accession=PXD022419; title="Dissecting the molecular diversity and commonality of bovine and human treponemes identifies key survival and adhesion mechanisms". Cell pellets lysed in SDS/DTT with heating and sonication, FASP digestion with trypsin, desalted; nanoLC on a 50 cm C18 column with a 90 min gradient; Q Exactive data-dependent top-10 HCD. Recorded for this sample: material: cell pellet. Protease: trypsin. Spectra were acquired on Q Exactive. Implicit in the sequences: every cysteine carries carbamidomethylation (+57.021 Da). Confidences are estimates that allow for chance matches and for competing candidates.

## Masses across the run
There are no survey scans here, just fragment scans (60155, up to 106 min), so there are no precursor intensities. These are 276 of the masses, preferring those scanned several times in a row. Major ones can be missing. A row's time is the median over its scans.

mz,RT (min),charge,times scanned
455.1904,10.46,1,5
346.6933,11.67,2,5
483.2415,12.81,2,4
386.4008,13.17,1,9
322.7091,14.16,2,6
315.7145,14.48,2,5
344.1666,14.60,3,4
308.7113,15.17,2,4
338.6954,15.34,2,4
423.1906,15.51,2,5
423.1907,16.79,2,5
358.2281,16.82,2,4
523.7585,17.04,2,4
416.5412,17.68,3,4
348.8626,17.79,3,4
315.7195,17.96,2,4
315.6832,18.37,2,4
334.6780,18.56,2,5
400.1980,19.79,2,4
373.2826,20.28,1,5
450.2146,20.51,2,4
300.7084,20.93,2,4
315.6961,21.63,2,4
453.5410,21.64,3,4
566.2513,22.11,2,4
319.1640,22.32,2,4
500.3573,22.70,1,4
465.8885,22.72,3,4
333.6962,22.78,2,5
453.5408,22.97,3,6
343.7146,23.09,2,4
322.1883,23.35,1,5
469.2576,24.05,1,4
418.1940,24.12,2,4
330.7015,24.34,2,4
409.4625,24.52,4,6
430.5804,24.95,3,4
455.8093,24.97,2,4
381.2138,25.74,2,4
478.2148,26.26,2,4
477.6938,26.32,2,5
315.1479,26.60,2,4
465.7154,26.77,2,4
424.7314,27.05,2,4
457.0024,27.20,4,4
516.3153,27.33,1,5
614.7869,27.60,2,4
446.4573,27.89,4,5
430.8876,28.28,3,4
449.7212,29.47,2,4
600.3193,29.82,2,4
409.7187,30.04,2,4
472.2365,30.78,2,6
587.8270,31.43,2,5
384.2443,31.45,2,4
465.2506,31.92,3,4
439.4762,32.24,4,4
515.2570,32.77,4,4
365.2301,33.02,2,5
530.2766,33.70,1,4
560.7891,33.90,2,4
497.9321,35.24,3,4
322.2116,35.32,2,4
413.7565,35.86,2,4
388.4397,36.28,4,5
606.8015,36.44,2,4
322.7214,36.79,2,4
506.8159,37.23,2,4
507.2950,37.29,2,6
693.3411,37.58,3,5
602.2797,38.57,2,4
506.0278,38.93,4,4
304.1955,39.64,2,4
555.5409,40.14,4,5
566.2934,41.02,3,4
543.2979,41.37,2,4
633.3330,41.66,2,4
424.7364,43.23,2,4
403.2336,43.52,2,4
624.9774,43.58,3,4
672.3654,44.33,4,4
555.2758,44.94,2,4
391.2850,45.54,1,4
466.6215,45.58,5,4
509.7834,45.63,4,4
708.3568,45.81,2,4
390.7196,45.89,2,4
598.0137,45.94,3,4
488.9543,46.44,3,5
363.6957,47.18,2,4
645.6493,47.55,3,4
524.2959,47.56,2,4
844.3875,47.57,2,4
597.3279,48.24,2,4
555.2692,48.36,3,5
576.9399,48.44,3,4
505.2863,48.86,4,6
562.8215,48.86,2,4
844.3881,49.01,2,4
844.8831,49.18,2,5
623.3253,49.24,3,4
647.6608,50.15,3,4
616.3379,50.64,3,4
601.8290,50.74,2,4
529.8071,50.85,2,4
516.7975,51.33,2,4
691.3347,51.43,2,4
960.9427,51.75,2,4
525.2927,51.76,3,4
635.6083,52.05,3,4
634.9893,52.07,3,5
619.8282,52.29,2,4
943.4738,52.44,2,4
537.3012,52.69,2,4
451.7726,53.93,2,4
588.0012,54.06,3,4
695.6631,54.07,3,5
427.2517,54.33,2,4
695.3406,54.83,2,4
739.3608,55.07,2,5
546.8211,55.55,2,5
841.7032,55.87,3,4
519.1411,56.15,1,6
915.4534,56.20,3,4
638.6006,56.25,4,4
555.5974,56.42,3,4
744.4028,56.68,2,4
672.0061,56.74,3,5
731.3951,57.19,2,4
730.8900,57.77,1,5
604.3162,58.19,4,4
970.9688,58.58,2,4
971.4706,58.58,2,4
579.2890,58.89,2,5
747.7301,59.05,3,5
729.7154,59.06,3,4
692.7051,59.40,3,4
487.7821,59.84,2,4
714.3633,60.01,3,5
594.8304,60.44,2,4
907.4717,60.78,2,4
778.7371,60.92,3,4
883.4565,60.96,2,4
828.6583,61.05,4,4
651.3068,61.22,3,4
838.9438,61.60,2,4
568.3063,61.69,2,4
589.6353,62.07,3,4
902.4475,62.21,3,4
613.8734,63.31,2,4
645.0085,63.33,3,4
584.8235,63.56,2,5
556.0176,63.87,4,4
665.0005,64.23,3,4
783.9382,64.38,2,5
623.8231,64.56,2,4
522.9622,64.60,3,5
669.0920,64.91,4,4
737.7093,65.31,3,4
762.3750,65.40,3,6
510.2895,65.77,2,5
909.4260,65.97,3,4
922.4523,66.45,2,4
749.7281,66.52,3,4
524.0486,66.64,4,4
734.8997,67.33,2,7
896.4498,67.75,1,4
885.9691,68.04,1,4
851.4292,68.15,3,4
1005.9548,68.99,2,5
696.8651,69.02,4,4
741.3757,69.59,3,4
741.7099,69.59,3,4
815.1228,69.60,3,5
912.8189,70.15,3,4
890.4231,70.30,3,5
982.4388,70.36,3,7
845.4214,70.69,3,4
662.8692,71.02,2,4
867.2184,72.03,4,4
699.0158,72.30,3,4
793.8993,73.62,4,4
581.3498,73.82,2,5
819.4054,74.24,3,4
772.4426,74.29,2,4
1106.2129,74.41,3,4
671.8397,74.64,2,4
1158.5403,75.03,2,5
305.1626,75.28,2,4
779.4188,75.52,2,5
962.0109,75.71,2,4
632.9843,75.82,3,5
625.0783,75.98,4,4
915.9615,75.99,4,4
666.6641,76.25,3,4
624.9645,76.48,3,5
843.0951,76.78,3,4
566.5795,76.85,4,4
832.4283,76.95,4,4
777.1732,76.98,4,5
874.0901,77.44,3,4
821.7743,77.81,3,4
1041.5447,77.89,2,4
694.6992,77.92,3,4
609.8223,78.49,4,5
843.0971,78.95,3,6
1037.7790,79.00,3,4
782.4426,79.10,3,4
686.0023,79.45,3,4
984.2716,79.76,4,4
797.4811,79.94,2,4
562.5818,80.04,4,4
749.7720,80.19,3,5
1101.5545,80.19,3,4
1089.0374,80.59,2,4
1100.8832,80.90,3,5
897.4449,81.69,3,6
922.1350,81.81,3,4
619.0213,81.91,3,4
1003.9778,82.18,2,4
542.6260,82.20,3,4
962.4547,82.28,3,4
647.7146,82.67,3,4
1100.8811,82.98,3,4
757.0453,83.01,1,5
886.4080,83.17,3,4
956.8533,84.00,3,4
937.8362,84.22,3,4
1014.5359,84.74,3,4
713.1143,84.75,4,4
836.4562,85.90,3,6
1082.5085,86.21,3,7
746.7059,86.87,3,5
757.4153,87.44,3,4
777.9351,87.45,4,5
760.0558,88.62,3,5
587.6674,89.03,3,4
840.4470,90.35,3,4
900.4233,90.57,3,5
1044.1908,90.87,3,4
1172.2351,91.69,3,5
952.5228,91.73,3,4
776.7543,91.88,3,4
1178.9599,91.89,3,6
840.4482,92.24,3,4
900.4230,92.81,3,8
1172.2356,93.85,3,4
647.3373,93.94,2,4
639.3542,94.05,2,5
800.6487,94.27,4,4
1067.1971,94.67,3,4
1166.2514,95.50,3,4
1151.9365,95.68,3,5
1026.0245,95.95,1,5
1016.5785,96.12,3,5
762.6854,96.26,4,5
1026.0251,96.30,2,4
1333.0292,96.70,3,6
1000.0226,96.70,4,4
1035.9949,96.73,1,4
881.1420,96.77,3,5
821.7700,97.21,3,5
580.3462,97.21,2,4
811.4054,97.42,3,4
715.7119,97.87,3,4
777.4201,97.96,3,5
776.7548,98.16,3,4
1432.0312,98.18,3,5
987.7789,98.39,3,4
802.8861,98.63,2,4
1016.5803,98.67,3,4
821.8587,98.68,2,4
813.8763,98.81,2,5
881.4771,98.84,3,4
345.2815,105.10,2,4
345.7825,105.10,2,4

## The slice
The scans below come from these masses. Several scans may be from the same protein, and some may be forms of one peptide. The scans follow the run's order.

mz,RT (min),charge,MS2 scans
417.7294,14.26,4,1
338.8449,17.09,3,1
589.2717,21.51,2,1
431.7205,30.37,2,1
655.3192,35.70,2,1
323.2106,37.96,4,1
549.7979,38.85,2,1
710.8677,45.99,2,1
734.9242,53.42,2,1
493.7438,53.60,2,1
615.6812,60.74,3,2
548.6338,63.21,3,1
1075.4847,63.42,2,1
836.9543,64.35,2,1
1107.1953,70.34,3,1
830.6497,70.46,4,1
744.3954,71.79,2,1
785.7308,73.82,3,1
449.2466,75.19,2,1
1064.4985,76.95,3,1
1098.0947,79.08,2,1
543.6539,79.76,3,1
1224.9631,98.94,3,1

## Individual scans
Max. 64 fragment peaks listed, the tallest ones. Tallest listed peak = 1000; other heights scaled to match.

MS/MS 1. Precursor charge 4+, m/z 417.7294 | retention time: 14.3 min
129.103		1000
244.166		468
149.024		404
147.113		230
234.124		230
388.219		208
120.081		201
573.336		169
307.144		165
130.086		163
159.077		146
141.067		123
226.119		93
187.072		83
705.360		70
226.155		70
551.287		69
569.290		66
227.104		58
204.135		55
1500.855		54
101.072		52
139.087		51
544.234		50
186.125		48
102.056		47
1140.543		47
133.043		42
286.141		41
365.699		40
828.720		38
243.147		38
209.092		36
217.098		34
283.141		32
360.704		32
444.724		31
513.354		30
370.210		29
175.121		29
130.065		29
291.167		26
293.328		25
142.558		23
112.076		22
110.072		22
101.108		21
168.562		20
Fragment matches: none made
Assignment: no confident match

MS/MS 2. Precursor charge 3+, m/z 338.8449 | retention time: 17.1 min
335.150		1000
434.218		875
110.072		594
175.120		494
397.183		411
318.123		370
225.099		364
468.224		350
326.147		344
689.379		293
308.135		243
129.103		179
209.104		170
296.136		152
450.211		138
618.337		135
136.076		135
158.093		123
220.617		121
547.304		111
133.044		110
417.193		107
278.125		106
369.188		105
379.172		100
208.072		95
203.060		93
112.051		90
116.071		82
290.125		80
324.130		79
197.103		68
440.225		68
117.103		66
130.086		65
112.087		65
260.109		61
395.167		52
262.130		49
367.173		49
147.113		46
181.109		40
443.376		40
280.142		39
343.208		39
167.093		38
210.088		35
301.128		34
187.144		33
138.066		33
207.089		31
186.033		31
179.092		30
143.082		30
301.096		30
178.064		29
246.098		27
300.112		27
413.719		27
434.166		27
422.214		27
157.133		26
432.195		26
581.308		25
Fragment matches: 175.120 [y1 +R], 335.150 [y2 +C], 434.218 [y3 +V], 547.304 [y4 +I], 618.337 [y5 +A], 689.379 [y6 +A], 413.719 [y7²⁺ +H], 326.147 [b3 +TSH], 397.183 [b4 +A], 468.224 [b5 +A], 581.308 [b6 +I], 158.093 [y1-NH3], 318.123 [y2-NH3], 417.193 [y3-NH3], 308.135 [b3-H2O], 379.172 [b4-H2O], 450.211 [b5-H2O], 369.188 [a4], 440.225 [a5], 143.082 [int(AA)], 181.109 [int(HA-CO)], 197.103 [int(SH-CO)], 207.089 [int(SH-H2O)], 209.104 [int(HA)], 225.099 [int(SH)], 260.109 [int(VC)], 278.125 [int(SHA-H2O)], 280.142 [int(HAA)], 296.136 [int(SHA)], 367.173 [int(SHAA)], 110.072 [immonium H], 112.087 [immonium R-NH3], 133.044 [immonium C(cam)]
Assignment: TSHAAIVCR [almost certain]
Source protein: Phosphoenolpyruvate-protein phosphotransferase (ptsI, A0A0B7GSZ7, Treponema phagedenis)

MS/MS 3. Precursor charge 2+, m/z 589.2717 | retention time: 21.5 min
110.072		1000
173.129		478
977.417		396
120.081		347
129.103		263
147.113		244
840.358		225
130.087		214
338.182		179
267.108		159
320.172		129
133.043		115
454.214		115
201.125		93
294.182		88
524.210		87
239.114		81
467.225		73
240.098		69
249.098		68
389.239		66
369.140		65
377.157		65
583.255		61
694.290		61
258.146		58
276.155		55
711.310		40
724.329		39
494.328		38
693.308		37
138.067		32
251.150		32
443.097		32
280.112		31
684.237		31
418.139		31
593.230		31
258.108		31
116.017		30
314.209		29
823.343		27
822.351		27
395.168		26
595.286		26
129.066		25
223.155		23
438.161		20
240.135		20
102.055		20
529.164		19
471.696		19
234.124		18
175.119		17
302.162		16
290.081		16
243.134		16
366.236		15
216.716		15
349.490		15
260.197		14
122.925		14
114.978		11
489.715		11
Fragment matches: 147.113 [y1 +K], 294.182 [y2 +F], 454.214 [y3 +C], 583.255 [y4 +E], 711.310 [y5 +Q], 840.358 [y6 +E], 977.417 [y7 +H], 201.125 [b2 +SL], 338.182 [b3 +H], 467.225 [b4 +E], 595.286 [b5 +Q], 724.329 [b6 +E], 129.103 [y1-H2O], 130.087 [y1-NH3], 693.308 [y5-H2O], 694.290 [y5-NH3], 822.351 [y6-H2O], 320.172 [b3-H2O], 173.129 [a2], 223.155 [int(LH-CO)], 239.114 [int(HE-CO)], 240.098 [int(EQ-H2O)], 249.098 [int(HE-H2O)], 251.150 [int(LH)], 258.108 [int(EQ)], 267.108 [int(HE)], 290.081 [int(EC)], 377.157 [int(HEQ-H2O)], 395.168 [int(HEQ)], 418.139 [int(QEC)], 524.210 [int(HEQE)], 102.055 [immonium E], 110.072 [immonium H], 120.081 [immonium F], 133.043 [immonium C(cam)]
Assignment: SLHEQECFK [almost certain]
Source protein: DegT/DnrJ/EryC1/StrS family aminotransferase (FUT82_08610, A0AAE6IU98, Treponema phagedenis)

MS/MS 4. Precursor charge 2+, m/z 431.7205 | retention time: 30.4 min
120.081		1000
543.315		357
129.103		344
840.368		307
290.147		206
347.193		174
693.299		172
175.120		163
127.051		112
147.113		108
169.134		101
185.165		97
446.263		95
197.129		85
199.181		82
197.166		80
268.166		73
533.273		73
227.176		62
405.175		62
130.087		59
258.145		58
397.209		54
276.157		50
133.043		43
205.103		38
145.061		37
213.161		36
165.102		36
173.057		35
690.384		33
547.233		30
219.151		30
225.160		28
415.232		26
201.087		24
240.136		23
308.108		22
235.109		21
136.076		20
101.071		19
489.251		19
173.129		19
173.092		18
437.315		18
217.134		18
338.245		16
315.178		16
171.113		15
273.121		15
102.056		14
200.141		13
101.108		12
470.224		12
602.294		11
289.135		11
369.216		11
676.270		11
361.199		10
Fragment matches: 147.113 [y1 +K], 276.157 [y2 +E], 347.193 [y3 +A], 446.263 [y4 +V], 543.315 [y5 +P], 690.384 [y6 +F], 173.057 [b2 +GD], 129.103 [y1-H2O], 130.087 [y1-NH3], 258.145 [y2-H2O], 145.061 [a2], 169.134 [int(PV-CO)], 171.113 [int(VA)], 173.092 [int(AE-CO)], 197.129 [int(PV)], 201.087 [int(AE)], 268.166 [int(PVA)], 397.209 [int(PVAE)], 415.232 [int(FPVA)], 101.108 [immonium K], 102.056 [immonium E], 120.081 [immonium F]
Assignment: GDFPVAEK [almost certain]
Source protein: DegT/DnrJ/EryC1/StrS family aminotransferase (FUT82_08610, A0AAE6IU98, Treponema phagedenis)
Probable co-eluting peptide: KILVFCKDDR, 3+, precursor 431.91. Ions: 175.120 [y1], 290.147 [y2], 405.175 [y3], 533.273 [y4], 693.299 [y5], 840.368 [y6]

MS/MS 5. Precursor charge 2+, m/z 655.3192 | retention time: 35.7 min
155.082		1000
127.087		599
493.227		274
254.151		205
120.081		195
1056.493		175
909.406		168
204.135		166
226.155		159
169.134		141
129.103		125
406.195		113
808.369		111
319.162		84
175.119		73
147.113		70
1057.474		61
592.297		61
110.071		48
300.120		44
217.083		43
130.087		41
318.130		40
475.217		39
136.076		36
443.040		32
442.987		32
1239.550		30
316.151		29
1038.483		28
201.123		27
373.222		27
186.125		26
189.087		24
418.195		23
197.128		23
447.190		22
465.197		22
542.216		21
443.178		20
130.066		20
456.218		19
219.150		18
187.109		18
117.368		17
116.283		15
Fragment matches: 147.113 [y1 +K], 204.135 [y2 +G], 319.162 [y3 +D], 406.195 [y4 +S], 493.227 [y5 +S], 592.297 [y6 +V], 808.369 [y8 +SE], 1056.493 [y10 +FT], 155.082 [b2 +GP], 254.151 [b3 +V], 129.103 [y1-H2O], 130.087 [y1-NH3], 186.125 [y2-H2O], 187.109 [y2-NH3], 475.217 [y5-H2O], 1038.483 [y10-H2O], 127.087 [a2], 226.155 [a3], 169.134 [int(PV-CO)], 189.087 [int(TS)], 197.128 [int(PV)], 217.083 [int(SE)], 300.120 [int(TSE-H2O)], 316.151 [int(SEV)], 318.130 [int(TSE)], 465.197 [int(FTSE)], 120.081 [immonium F]
Assignment: GPVFTSEVSSDGK [almost certain]
Source protein: PHP domain-containing protein (FUT82_03345, A0AAE6M846, Treponema phagedenis)

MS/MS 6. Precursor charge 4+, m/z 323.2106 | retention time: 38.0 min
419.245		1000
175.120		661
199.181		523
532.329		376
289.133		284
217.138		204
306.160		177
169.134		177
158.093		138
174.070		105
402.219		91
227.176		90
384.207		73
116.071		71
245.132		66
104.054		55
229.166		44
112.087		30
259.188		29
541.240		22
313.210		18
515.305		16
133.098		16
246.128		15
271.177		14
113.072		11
Fragment matches: none made
Assignment: none found

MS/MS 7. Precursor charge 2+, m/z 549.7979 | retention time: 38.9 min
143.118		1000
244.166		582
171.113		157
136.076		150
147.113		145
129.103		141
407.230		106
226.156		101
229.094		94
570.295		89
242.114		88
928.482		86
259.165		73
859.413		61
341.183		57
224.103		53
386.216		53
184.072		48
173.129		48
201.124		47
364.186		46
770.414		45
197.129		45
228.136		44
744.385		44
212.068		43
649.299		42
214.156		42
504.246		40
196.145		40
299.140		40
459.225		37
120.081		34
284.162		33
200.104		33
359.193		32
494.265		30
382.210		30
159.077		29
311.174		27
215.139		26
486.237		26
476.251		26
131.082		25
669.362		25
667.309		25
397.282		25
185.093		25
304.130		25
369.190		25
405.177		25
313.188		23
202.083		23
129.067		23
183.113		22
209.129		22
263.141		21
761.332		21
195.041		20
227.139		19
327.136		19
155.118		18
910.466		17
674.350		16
Fragment matches: 147.113 [y1 +K], 244.166 [y2 +P], 407.230 [y3 +Y], 570.295 [y4 +Y], 669.362 [y5 +V], 770.414 [y6 +T], 928.482 [y8 +GT], 171.113 [b2 +GI], 228.136 [b3 +G], 129.103 [y1-H2O], 226.156 [y2-H2O], 227.139 [y2-NH3], 910.466 [y8-H2O], 311.174 [b4-H2O], 674.350 [b7-H2O], 143.118 [a2], 131.082 [int(GT-CO)], 159.077 [int(GT)], 173.129 [int(TV-CO)], 183.113 [int(TV-H2O)], 201.124 [int(TV)], 263.141 [int(VY)], 299.140 [int(YY-CO)], 327.136 [int(YY)], 359.193 [int(GTTV)], 364.186 [int(TVY)], 136.076 [immonium Y]
Assignment: GIGTTVYYPK [almost certain]
Source protein: DegT/DnrJ/EryC1/StrS family aminotransferase (FUT82_08610, A0AAE6IU98, Treponema phagedenis)

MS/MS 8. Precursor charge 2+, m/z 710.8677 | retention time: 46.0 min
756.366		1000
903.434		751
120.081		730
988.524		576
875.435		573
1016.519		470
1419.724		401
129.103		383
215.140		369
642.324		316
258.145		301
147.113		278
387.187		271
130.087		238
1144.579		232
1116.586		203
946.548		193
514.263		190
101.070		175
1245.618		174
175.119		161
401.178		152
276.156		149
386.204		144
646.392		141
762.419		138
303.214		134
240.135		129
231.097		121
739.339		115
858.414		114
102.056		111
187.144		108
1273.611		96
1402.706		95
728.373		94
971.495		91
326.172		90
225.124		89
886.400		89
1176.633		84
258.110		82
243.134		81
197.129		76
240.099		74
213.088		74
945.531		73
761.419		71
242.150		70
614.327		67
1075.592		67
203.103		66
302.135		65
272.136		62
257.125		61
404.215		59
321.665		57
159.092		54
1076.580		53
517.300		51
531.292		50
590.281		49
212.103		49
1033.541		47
Fragment matches: 147.113 [y1 +K], 276.156 [y2 +E], 404.215 [y3 +Q], 517.300 [y4 +L], 272.136 [b2 +RD], 401.178 [b3 +E], 514.263 [b4 +L], 642.324 [b5 +Q], 321.665 [b5²⁺], 756.366 [b6 +N], 903.434 [b7 +F], 1016.519 [b8 +L], 1144.579 [b9 +Q], 1273.611 [b10 +E], 129.103 [y1-H2O], 130.087 [y1-NH3], 258.145 [y2-H2O], 386.204 [y3-H2O], 387.187 [y3-NH3], 1245.618 [y10-H2O], 739.339 [b6-NH3], 886.400 [b7-NH3], 614.327 [a5], 728.373 [a6], 875.435 [a7], 988.524 [a8], 1116.586 [a9], 1419.724 [parent], 215.140 [int(EL-CO)], 225.124 [int(EL-H2O)], 240.099 [int(QE-H2O)], 242.150 [int(LQ)], 243.134 [int(EL)], 258.110 [int(QE)], 101.070 [immonium Q], 102.056 [immonium E], 120.081 [immonium F]
Assignment: RDELQNFLQEK picked at isotope +1 [almost certain]
Source protein: DegT/DnrJ/EryC1/StrS family aminotransferase (FUT82_08610, A0AAE6IU98, Treponema phagedenis)

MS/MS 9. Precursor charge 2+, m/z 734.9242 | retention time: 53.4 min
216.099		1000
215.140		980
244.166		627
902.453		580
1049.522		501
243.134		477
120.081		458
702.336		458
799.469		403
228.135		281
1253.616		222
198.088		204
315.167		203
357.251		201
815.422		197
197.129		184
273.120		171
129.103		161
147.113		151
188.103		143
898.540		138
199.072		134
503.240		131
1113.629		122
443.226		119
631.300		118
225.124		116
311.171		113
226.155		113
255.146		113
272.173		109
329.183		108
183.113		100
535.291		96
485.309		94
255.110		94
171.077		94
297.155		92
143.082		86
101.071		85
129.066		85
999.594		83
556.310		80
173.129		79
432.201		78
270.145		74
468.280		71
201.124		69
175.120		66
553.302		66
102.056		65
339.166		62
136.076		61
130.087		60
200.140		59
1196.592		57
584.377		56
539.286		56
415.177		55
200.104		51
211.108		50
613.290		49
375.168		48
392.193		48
Fragment matches: 147.113 [y1 +K], 244.166 [y2 +P], 357.251 [y3 +L], 485.309 [y4 +Q], 584.377 [y5 +V], 799.469 [y7 +SQ], 898.540 [y8 +V], 999.594 [y9 +T], 1113.629 [y10 +N], 243.134 [b2 +EL], 129.103 [y1-H2O], 130.087 [y1-NH3], 226.155 [y2-H2O], 468.280 [y4-NH3], 225.124 [b2-H2O], 553.302 [b5-H2O], 102.056 [a1], 215.140 [a2], 297.155 [int(NTV-H2O)], 311.171 [int(LNT-H2O)], 315.167 [int(NTV)], 329.183 [int(LNT)], 443.226 [int(SQVQ)], 101.071 [immonium Q]
Assignment: ELLNTVSQVQLPK [almost certain]
Source protein: DegT/DnrJ/EryC1/StrS family aminotransferase (FUT82_08610, A0AAE6IU98, Treponema phagedenis)
Probable co-eluting peptide: NTGFFSIAQACPR, 2+, precursor 734.86. Ions: 175.120 [y1], 216.099 [b2], 272.173 [y2], 273.120 [b3], 432.201 [y3], 503.240 [y4], 631.300 [y5], 702.336 [y6], 815.422 [y7], 902.453 [y8], 1049.522 [y9], 1196.592 [y10], 1253.616 [y11]

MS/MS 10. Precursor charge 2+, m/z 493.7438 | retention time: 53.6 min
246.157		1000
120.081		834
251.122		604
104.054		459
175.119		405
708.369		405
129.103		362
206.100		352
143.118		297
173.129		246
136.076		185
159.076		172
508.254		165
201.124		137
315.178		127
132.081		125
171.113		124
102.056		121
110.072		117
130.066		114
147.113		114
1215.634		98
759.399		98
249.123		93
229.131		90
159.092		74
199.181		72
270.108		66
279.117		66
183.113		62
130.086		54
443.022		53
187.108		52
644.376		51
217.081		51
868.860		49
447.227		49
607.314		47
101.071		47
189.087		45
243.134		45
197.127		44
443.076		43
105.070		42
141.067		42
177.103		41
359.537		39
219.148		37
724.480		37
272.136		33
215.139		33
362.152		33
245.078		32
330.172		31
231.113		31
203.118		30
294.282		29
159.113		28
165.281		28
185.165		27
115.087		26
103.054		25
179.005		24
Fragment matches: 175.119 [y1 +R], 246.157 [y2 +A], 508.254 [y4 +FD], 708.369 [y6 +TV], 279.117 [b2 +MF], 229.131 [y2-NH3], 362.152 [b3-H2O], 251.122 [a2], 173.129 [int(TV-CO)], 183.113 [int(TV-H2O)], 201.124 [int(TV)], 231.113 [int(FT-H2O)], 249.123 [int(FT)], 104.054 [immonium M], 120.081 [immonium F]
Assignment: MFTVFDAR [almost certain]
Source protein: Protein-(Glutamine-N5) methyltransferase, release factor-specific (prmC, A0A0B7GVP4, Treponema phagedenis)

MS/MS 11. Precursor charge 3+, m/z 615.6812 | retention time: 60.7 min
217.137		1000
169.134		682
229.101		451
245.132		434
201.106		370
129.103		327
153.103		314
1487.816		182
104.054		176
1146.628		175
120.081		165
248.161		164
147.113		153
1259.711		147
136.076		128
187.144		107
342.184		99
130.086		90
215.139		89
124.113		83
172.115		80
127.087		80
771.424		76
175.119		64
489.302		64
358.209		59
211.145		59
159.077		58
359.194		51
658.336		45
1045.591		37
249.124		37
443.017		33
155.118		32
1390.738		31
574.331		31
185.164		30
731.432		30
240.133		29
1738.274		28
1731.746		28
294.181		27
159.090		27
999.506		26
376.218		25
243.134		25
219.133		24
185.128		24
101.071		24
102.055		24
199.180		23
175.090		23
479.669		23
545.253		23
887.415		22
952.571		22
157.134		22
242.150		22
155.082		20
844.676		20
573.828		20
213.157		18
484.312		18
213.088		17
Fragment matches: 147.113 [y1 +K], 248.161 [y2 +T], 376.218 [y3 +Q], 489.302 [y4 +L], 731.432 [y6 +EL], 1045.591 [y9 +GEK], 1146.628 [y10 +T], 573.828 [y10²⁺], 1259.711 [y11 +I], 1390.738 [y12 +M], 1487.816 [y13 +P], 245.132 [b2 +IM], 358.209 [b3 +I], 129.103 [y1-H2O], 130.086 [y1-NH3], 359.194 [y3-NH3], 217.137 [a2], 159.077 [int(TG)], 187.144 [int(IT-CO)], 201.106 [int(PM-CO)], 211.145 [int(IP)], 215.139 [int(IT)], 229.101 [int(PM)], 242.150 [int(LQ)], 243.134 [int(EL)], 342.184 [int(MIP)], 484.312 [int(KELL)], 101.071 [immonium Q], 102.055 [immonium E], 104.054 [immonium M]
Assignment: IMIPMITGEKELLQTK [almost certain]
Source protein: Phosphoenolpyruvate-protein phosphotransferase (ptsI, A0A0B7GSZ7, Treponema phagedenis)

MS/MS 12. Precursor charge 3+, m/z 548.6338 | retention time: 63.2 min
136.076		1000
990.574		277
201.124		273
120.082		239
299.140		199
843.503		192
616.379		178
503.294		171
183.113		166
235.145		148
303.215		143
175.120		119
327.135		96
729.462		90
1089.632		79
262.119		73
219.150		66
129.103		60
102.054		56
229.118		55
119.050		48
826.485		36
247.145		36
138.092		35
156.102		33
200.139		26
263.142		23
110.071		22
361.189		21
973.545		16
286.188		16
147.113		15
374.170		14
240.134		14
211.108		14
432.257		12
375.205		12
Fragment matches: 175.120 [y1 +R], 303.215 [y2 +K], 432.257 [y3 +E], 503.294 [y4 +A], 616.379 [y5 +L], 729.462 [y6 +L], 843.503 [y7 +N], 990.574 [y8 +F], 229.118 [b2 +EV], 286.188 [y2-NH3], 826.485 [y7-NH3], 973.545 [y8-NH3], 211.108 [b2-H2O], 374.170 [b3-H2O], 102.054 [a1], 201.124 [a2], 219.150 [int(VF-CO)], 235.145 [int(VY-CO)], 247.145 [int(VF)], 262.119 [int(FN)], 263.142 [int(VY)], 299.140 [int(YY-CO)], 327.135 [int(YY)], 361.189 [int(VFN)], 375.205 [int(FNL)], 120.082 [immonium F], 136.076 [immonium Y]
Assignment: EVYYVFNLLAEKR [more likely than not]; EVYYVFNILAEKR [less likely]
Source protein: DegT/DnrJ/EryC1/StrS family aminotransferase (FUT82_08610, A0AAE6IU98, Treponema phagedenis)

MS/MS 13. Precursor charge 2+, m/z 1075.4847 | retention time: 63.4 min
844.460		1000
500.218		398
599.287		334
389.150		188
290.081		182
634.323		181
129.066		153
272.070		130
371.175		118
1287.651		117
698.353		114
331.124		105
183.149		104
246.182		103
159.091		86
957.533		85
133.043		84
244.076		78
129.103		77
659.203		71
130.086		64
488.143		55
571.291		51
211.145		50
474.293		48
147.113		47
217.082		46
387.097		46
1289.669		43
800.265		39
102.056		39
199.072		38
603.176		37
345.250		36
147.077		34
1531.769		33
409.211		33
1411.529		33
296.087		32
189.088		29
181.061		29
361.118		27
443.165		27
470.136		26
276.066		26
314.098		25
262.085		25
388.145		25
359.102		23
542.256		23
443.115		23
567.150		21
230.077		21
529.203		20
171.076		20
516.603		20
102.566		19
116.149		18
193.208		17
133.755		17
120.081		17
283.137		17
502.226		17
Fragment matches: none made
Assignment: no peptide assigned

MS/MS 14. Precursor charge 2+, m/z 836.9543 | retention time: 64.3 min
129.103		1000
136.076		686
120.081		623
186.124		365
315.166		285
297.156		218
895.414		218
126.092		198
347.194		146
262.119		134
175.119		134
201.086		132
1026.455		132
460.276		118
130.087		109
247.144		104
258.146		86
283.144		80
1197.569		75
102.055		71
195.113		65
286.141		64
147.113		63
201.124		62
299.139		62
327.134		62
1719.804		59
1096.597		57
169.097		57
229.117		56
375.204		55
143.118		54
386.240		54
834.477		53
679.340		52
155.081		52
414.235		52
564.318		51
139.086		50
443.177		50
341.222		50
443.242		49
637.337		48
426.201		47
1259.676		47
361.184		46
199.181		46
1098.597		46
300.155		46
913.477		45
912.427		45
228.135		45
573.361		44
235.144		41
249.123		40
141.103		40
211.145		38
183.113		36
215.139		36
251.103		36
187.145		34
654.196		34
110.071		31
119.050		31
Fragment matches: 147.113 [y1 +K], 347.194 [y3 +AE], 460.276 [y4 +L], 573.361 [y5 +L], 834.477 [y7 +FN], 1096.597 [y9 +YV], 1259.676 [y10 +Y], 186.124 [b2 +GK], 315.166 [b3 +E], 414.235 [b4 +V], 129.103 [y1-H2O], 130.087 [y1-NH3], 258.146 [y2-H2O], 169.097 [b2-NH3], 297.156 [b3-H2O], 386.240 [a4], 201.086 [int(AE)], 201.124 [int(EV-CO)], 228.135 [int(NL)], 229.117 [int(EV)], 247.144 [int(VF)], 262.119 [int(FN)], 299.139 [int(YY-CO)], 327.134 [int(YY)], 361.184 [int(VFN)], 375.204 [int(FNL)], 426.201 [int(VYY)], 102.055 [immonium E], 120.081 [immonium F], 136.076 [immonium Y]
Assignment: GKEVYYVFNLLAEK [more likely than not]; GKEVYYVFNILAEK [less likely]
Source protein: DegT/DnrJ/EryC1/StrS family aminotransferase (FUT82_08610, A0AAE6IU98, Treponema phagedenis)

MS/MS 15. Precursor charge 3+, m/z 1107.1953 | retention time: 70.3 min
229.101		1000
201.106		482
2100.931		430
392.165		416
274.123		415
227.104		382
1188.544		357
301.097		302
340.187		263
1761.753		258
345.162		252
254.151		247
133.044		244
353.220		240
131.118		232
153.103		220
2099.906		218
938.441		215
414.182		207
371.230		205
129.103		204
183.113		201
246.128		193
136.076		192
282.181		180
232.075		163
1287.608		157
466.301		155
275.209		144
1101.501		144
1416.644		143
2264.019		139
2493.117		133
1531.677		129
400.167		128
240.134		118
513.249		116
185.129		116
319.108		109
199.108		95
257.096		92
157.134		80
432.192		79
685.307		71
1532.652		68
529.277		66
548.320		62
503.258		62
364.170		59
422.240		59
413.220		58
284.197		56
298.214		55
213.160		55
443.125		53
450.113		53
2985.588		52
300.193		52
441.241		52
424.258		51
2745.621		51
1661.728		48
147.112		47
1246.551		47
Fragment matches: 147.112 [y1 +K], 275.209 [y2 +K], 548.320 [y4 +CI], 938.441 [y7 +TCE], 1101.501 [y8 +Y], 1188.544 [y9 +S], 1287.608 [y10 +V], 1416.644 [y11 +E], 1531.677 [y12 +D], 1761.753 [y14 +TE], 2100.931 [y17 +PEL], 2264.019 [y18 +Y], 1246.551 [y20²⁺ +PM], 274.123 [b2 +LC], 345.162 [b3 +A], 432.192 [b4 +S], 129.103 [y1-H2O], 414.182 [b4-H2O], 513.249 [b5-H2O], 246.128 [a2], 282.181 [int(ALP)], 284.197 [int(VLA)], 298.214 [int(LAL)], 300.193 [int(SVL)], 301.097 [int(CAS-H2O)], 319.108 [int(CAS)], 340.187 [int(PEL)], 371.230 [int(ASVL)], 392.165 [int(PMY)], 413.220 [int(ALPM)], 450.113 [int(CEC)], 685.307 [int(PELTED)], 133.044 [immonium C(cam)], 136.076 [immonium Y]
Assignment: LCASVLALPMYPELTEDEVSYTCECIKK [almost certain]
Source protein: DegT/DnrJ/EryC1/StrS family aminotransferase (FUT82_08610, A0AAE6IU98, Treponema phagedenis)

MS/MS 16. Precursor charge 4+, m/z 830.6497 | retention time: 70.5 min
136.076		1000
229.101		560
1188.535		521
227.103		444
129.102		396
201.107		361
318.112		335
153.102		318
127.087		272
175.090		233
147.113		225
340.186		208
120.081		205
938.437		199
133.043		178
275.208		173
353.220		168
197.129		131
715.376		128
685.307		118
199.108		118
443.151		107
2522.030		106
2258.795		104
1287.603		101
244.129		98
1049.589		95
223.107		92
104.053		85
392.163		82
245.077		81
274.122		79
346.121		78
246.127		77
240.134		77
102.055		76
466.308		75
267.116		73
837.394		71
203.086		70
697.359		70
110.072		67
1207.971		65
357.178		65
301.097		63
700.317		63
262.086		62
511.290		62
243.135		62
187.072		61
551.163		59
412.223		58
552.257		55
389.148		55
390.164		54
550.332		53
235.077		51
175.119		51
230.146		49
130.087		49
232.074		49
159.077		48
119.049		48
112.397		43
Same neutral mass as scan 15, in a different charge state and at about the same time. The peaks in common include scan 15's b2, y1, y2, y7, y9 and y10.
Fragment matches: 147.113 [y1 +K], 275.208 [y2 +K], 837.394 [y6], 938.437 [y7 +T], 1188.535 [y9 +SY], 1287.603 [y10 +V], 274.122 [b2 +LC], 715.376 [b7], 129.102 [y1-H2O], 130.087 [y1-NH3], 700.317 [y11-NH3²⁺], 697.359 [b7-H2O], 246.127 [a2], 340.186 [int(PEL)], 346.121 [int(TED)], 390.164 [int(YPE)], 392.163 [int(PMY)], 685.307 [int(PELTED)], 102.055 [immonium E], 104.053 [immonium M], 133.043 [immonium C(cam)], 136.076 [immonium Y]
Assignment: LCASVLALPMYPELTEDEVSYTCECIKK [highly likely]
Source protein: DegT/DnrJ/EryC1/StrS family aminotransferase (FUT82_08610, A0AAE6IU98, Treponema phagedenis)

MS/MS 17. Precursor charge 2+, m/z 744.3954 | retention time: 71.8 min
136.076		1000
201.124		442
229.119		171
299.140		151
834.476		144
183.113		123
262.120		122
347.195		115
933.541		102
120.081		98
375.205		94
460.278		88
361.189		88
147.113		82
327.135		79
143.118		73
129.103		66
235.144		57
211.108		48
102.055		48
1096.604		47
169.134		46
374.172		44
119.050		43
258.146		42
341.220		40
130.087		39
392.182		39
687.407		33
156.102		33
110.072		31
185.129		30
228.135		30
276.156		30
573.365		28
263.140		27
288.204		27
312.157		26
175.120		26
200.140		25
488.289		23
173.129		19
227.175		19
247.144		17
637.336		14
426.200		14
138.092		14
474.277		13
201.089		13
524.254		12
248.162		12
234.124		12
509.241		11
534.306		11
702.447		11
Fragment matches: 147.113 [y1 +K], 276.156 [y2 +E], 347.195 [y3 +A], 460.278 [y4 +L], 573.365 [y5 +L], 687.407 [y6 +N], 834.476 [y7 +F], 933.541 [y8 +V], 1096.604 [y9 +Y], 229.119 [b2 +EV], 392.182 [b3 +Y], 129.103 [y1-H2O], 130.087 [y1-NH3], 258.146 [y2-H2O], 211.108 [b2-H2O], 374.172 [b3-H2O], 102.055 [a1], 201.124 [a2], 185.129 [int(LA)], 200.140 [int(NL-CO)], 201.089 [int(AE)], 227.175 [int(LL)], 228.135 [int(NL)], 234.124 [int(FN-CO)], 235.144 [int(VY-CO)], 247.144 [int(VF)], 262.120 [int(FN)], 263.140 [int(VY)], 299.140 [int(YY-CO)], 327.135 [int(YY)], 341.220 [int(NLL)], 361.189 [int(VFN)], 375.205 [int(FNL)], 474.277 [int(VFNL)], 488.289 [int(FNLL)], 524.254 [int(YVFN)], 120.081 [immonium F], 136.076 [immonium Y]
Assignment: EVYYVFNLLAEK [more likely than not]; EVYYVFNILAEK [less likely]
Source protein: DegT/DnrJ/EryC1/StrS family aminotransferase (FUT82_08610, A0AAE6IU98, Treponema phagedenis)

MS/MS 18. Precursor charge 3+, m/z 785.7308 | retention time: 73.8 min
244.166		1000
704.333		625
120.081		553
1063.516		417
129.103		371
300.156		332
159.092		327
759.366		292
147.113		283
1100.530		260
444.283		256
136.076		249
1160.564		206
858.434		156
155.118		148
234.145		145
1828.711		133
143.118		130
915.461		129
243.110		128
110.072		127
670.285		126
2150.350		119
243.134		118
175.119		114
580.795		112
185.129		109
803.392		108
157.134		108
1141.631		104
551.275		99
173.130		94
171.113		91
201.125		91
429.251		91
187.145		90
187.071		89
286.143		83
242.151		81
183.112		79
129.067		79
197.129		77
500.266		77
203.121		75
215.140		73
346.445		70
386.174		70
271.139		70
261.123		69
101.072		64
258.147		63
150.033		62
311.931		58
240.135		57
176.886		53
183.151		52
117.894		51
Fragment matches: 175.119 [y1 +R], 704.333 [y6], 803.392 [y7 +V], 1063.516 [y9 +PY], 1160.564 [y10 +P], 580.795 [y10²⁺], 171.113 [b2 +LG], 143.118 [a2], 244.166 [a3], 120.081 [immonium F], 136.076 [immonium Y]
Assignment: LGTAYDIIFSNPPYVPTEMAR [highly likely]
Source protein: Protein-(Glutamine-N5) methyltransferase, release factor-specific (prmC, A0A0B7GVP4, Treponema phagedenis)
Probable co-eluting peptide: KLCEDLVGNAIDASIIGEIVPK, 3+, precursor 785.43. Ions: 147.113 [y1], 759.366 [b6], 858.434 [b7], 1100.530 [b10], 1141.631 [y11]

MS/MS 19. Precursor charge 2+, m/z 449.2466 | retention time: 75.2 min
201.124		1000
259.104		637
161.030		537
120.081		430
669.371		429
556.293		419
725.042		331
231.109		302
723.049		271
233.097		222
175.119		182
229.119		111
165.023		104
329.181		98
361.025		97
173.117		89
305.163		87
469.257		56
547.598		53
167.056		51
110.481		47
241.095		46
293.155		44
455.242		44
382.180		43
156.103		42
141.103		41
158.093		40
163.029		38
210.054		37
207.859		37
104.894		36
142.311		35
Fragment matches: 175.119 [y1 +R], 469.257 [y3 +FF], 556.293 [y4 +S], 669.371 [y5 +L], 229.119 [b2 +DL], 158.093 [y1-NH3], 305.163 [y2-NH3], 201.124 [a2], 382.180 [int(SFF)], 120.081 [immonium F]
Assignment: DLLSFFR [almost certain]
Source protein: Protein-(Glutamine-N5) methyltransferase, release factor-specific (prmC, A0A0B7GVP4, Treponema phagedenis)

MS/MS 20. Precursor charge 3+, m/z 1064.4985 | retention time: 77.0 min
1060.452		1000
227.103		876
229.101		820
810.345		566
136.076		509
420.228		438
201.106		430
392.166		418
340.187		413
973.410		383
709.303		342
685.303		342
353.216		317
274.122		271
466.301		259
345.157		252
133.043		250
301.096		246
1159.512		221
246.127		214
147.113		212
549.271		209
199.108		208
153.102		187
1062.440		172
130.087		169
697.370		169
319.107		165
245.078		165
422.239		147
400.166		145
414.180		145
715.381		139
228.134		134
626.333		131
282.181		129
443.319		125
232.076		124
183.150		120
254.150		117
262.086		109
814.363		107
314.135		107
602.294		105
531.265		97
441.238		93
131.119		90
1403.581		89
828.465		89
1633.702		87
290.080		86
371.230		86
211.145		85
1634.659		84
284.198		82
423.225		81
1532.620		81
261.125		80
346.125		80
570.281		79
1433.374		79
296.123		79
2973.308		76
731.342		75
Against scan 15, this peptide measures about 128.09 Da lighter. The peaks in common include scan 15's b2, b3 and y1. Moved by the same mass: scan 15's y4 to 420.228 (y3 here), y7 to 810.345 (y6 here), y8 to 973.410 (y7 here), y9 to 1060.452 (y8 here), y10 to 1159.512 (y9 here).
Fragment matches: 147.113 [y1 +K], 420.228 [y3 +CI], 549.271 [y4 +E], 709.303 [y5 +C], 810.345 [y6 +T], 973.410 [y7 +Y], 1060.452 [y8 +S], 1159.512 [y9 +V], 1403.581 [y11 +DE], 1532.620 [y12 +E], 274.122 [b2 +LC], 345.157 [b3 +A], 531.265 [b5 +SV], 715.381 [b7 +LA], 828.465 [b8 +L], 130.087 [y1-NH3], 414.180 [b4-H2O], 626.333 [b6-H2O], 697.370 [b7-H2O], 246.127 [a2], 183.150 [int(LP-CO)], 199.108 [int(PE-CO)], 201.106 [int(PM-CO)], 211.145 [int(LP)], 227.103 [int(PE)], 229.101 [int(PM)], 232.076 [int(CA)], 245.078 [int(ED)], 261.125 [int(YP)], 262.086 [int(TC)], 282.181 [int(ALP)], 284.198 [int(VLA)], 290.080 [int(CE)], 301.096 [int(CAS-H2O)], 319.107 [int(CAS)], 340.187 [int(PEL)], 346.125 [int(TED)], 371.230 [int(ASVL)], 392.166 [int(PMY)], 441.238 [int(PELT)], 570.281 [int(PELTE)], 685.303 [int(PELTED)], 731.342 [int(PMYPEL)], 133.043 [immonium C(cam)], 136.076 [immonium Y]
Assignment: LCASVLALPMYPELTEDEVSYTCECIK [almost certain]
Source protein: DegT/DnrJ/EryC1/StrS family aminotransferase (FUT82_08610, A0AAE6IU98, Treponema phagedenis)

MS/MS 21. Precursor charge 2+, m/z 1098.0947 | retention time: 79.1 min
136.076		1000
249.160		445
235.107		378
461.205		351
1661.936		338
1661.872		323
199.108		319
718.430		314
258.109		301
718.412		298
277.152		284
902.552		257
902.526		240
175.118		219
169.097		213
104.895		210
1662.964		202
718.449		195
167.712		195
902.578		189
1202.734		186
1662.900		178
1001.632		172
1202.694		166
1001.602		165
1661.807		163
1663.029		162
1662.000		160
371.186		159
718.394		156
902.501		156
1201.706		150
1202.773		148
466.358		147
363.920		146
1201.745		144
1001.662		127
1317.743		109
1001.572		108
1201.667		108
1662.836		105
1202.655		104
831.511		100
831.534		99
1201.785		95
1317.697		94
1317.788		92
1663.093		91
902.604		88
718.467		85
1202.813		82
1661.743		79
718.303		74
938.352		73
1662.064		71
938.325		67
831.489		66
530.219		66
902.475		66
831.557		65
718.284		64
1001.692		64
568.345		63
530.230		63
Fragment matches: 175.118 [y1 +R], 718.430 [y6], 831.511 [y7 +I], 902.552 [y8 +A], 1001.602 [y9 +V], 1201.745 [y11 +SL], 1661.936 [y15], 277.152 [b2 +LY], 249.160 [a2], 258.109 [int(AGE)], 461.205 [int(PTFD)], 136.076 [immonium Y]
Assignment: LYAGEPTFDSLVAIAPVIYR [highly likely]
Source protein: PHP domain-containing protein (FUT82_03345, A0AAE6M846, Treponema phagedenis)

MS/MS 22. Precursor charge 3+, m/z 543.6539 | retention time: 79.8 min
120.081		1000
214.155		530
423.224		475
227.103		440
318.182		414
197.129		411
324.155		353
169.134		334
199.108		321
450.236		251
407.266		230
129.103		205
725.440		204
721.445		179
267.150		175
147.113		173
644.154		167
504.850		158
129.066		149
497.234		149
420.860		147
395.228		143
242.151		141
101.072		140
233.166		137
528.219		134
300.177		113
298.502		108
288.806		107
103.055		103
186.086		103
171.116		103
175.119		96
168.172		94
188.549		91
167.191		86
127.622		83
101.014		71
Fragment matches: none made
Assignment: not identified

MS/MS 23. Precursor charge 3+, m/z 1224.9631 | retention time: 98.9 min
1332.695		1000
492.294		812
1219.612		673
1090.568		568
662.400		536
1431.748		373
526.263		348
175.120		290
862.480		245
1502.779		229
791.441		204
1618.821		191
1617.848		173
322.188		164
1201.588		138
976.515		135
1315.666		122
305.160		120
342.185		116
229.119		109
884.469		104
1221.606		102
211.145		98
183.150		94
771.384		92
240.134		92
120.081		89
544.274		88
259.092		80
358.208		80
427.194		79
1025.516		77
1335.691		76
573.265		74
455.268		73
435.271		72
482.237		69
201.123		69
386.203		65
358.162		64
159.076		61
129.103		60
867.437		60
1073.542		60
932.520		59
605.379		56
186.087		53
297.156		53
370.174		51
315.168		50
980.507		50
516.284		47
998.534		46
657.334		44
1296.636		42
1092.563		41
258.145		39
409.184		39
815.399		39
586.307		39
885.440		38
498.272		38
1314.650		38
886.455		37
Fragment matches: 175.120 [y1 +R], 322.188 [y2 +F], 435.271 [y3 +L], 492.294 [y4 +G], 605.379 [y5 +I], 662.400 [y6 +G], 791.441 [y7 +E], 862.480 [y8 +A], 976.515 [y9 +N], 1090.568 [y10 +N], 1219.612 [y11 +E], 1332.695 [y12 +L], 1431.748 [y13 +V], 258.145 [b3 +GVT], 315.168 [b4 +G], 386.203 [b5 +A], 544.274 [b7 +GT], 885.440 [b10 +PIM], 998.534 [b11 +L], 1314.650 [b14 +MAN], 305.160 [y2-NH3], 1073.542 [y10-NH3], 1201.588 [y11-H2O], 1315.666 [y12-NH3], 240.134 [b3-H2O], 297.156 [b4-H2O], 526.263 [b7-H2O], 867.437 [b10-H2O], 1296.636 [b14-H2O], 129.103 [a2], 358.208 [a5], 159.076 [int(TG)], 183.150 [int(PI-CO)], 186.087 [int(AN)], 201.123 [int(VT)], 211.145 [int(PI)], 229.119 [int(VE)], 259.092 [int(EE)], 342.185 [int(PIM)], 358.162 [int(VEE)], 455.268 [int(PIML)], 586.307 [int(PIMLM)], 120.081 [immonium F]
Assignment: GVTGAGTPIMLMANIGTVEEIDAVLENNAEGIGLFR [almost certain]
Source protein: Phosphoenolpyruvate-protein phosphotransferase (ptsI, A0A0B7GSZ7, Treponema phagedenis)

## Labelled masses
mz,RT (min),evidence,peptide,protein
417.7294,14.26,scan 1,unlabelled,-
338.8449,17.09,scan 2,TSHAAIVCR,ptsI
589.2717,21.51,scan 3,SLHEQECFK,DegT/DnrJ/EryC1/StrS family aminotransferase (A0AAE6IU98)
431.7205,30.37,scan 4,GDFPVAEK,DegT/DnrJ/EryC1/StrS family aminotransferase (A0AAE6IU98)
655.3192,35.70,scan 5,GPVFTSEVSSDGK,PHP domain-containing protein (A0AAE6M846)
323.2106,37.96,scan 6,unlabelled,-
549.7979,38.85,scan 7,GIGTTVYYPK,DegT/DnrJ/EryC1/StrS family aminotransferase (A0AAE6IU98)
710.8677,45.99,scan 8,RDELQNFLQEK picked at isotope +1,DegT/DnrJ/EryC1/StrS family aminotransferase (A0AAE6IU98)
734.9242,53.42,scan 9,ELLNTVSQVQLPK,DegT/DnrJ/EryC1/StrS family aminotransferase (A0AAE6IU98)
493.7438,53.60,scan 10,MFTVFDAR,prmC
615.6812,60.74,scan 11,IMIPMITGEKELLQTK,ptsI
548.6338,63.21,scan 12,EVYYVFNLLAEKR (I or L uncertain),DegT/DnrJ/EryC1/StrS family aminotransferase (A0AAE6IU98)
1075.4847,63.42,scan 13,unlabelled,-
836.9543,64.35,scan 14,GKEVYYVFNLLAEK (I or L uncertain),DegT/DnrJ/EryC1/StrS family aminotransferase (A0AAE6IU98)
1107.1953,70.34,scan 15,LCASVLALPMYPELTEDEVSYTCECIKK,DegT/DnrJ/EryC1/StrS family aminotransferase (A0AAE6IU98)
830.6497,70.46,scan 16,LCASVLALPMYPELTEDEVSYTCECIKK,DegT/DnrJ/EryC1/StrS family aminotransferase (A0AAE6IU98)
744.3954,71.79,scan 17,EVYYVFNLLAEK (I or L uncertain),DegT/DnrJ/EryC1/StrS family aminotransferase (A0AAE6IU98)
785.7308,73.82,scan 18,LGTAYDIIFSNPPYVPTEMAR,prmC
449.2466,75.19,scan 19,DLLSFFR,prmC
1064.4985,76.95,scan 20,LCASVLALPMYPELTEDEVSYTCECIK,DegT/DnrJ/EryC1/StrS family aminotransferase (A0AAE6IU98)
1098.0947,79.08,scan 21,LYAGEPTFDSLVAIAPVIYR,PHP domain-containing protein (A0AAE6M846)
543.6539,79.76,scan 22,unlabelled,-
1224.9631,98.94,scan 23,GVTGAGTPIMLMANIGTVEEIDAVLENNAEGIGLFR,ptsI

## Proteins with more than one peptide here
- Scans 2, 11 and 23: 3 peptides of Phosphoenolpyruvate-protein phosphotransferase (ptsI, A0A0B7GSZ7, Treponema phagedenis). These scans cover residues 188-196, 262-297 and 390-405 of its 544 residues.
- Scans 3, 4, 7, 8, 9, 12, 14, 15, 16, 17 and 20: 10 peptides of DegT/DnrJ/EryC1/StrS family aminotransferase (FUT82_08610, A0AAE6IU98, Treponema phagedenis). These scans cover residues 266-278, 283-326 and 333-368 of its 372 residues.
- Scans 5 and 21: 2 peptides of PHP domain-containing protein (FUT82_03345, A0AAE6M846, Treponema phagedenis). These scans cover residues 216-228 and 289-308 of its 308 residues.
- Scans 10, 18 and 19: 3 peptides of Protein-(Glutamine-N5) methyltransferase, release factor-specific (prmC, A0A0B7GVP4, Treponema phagedenis). These scans cover residues 2-9, 181-187 and 197-217 of its 300 residues.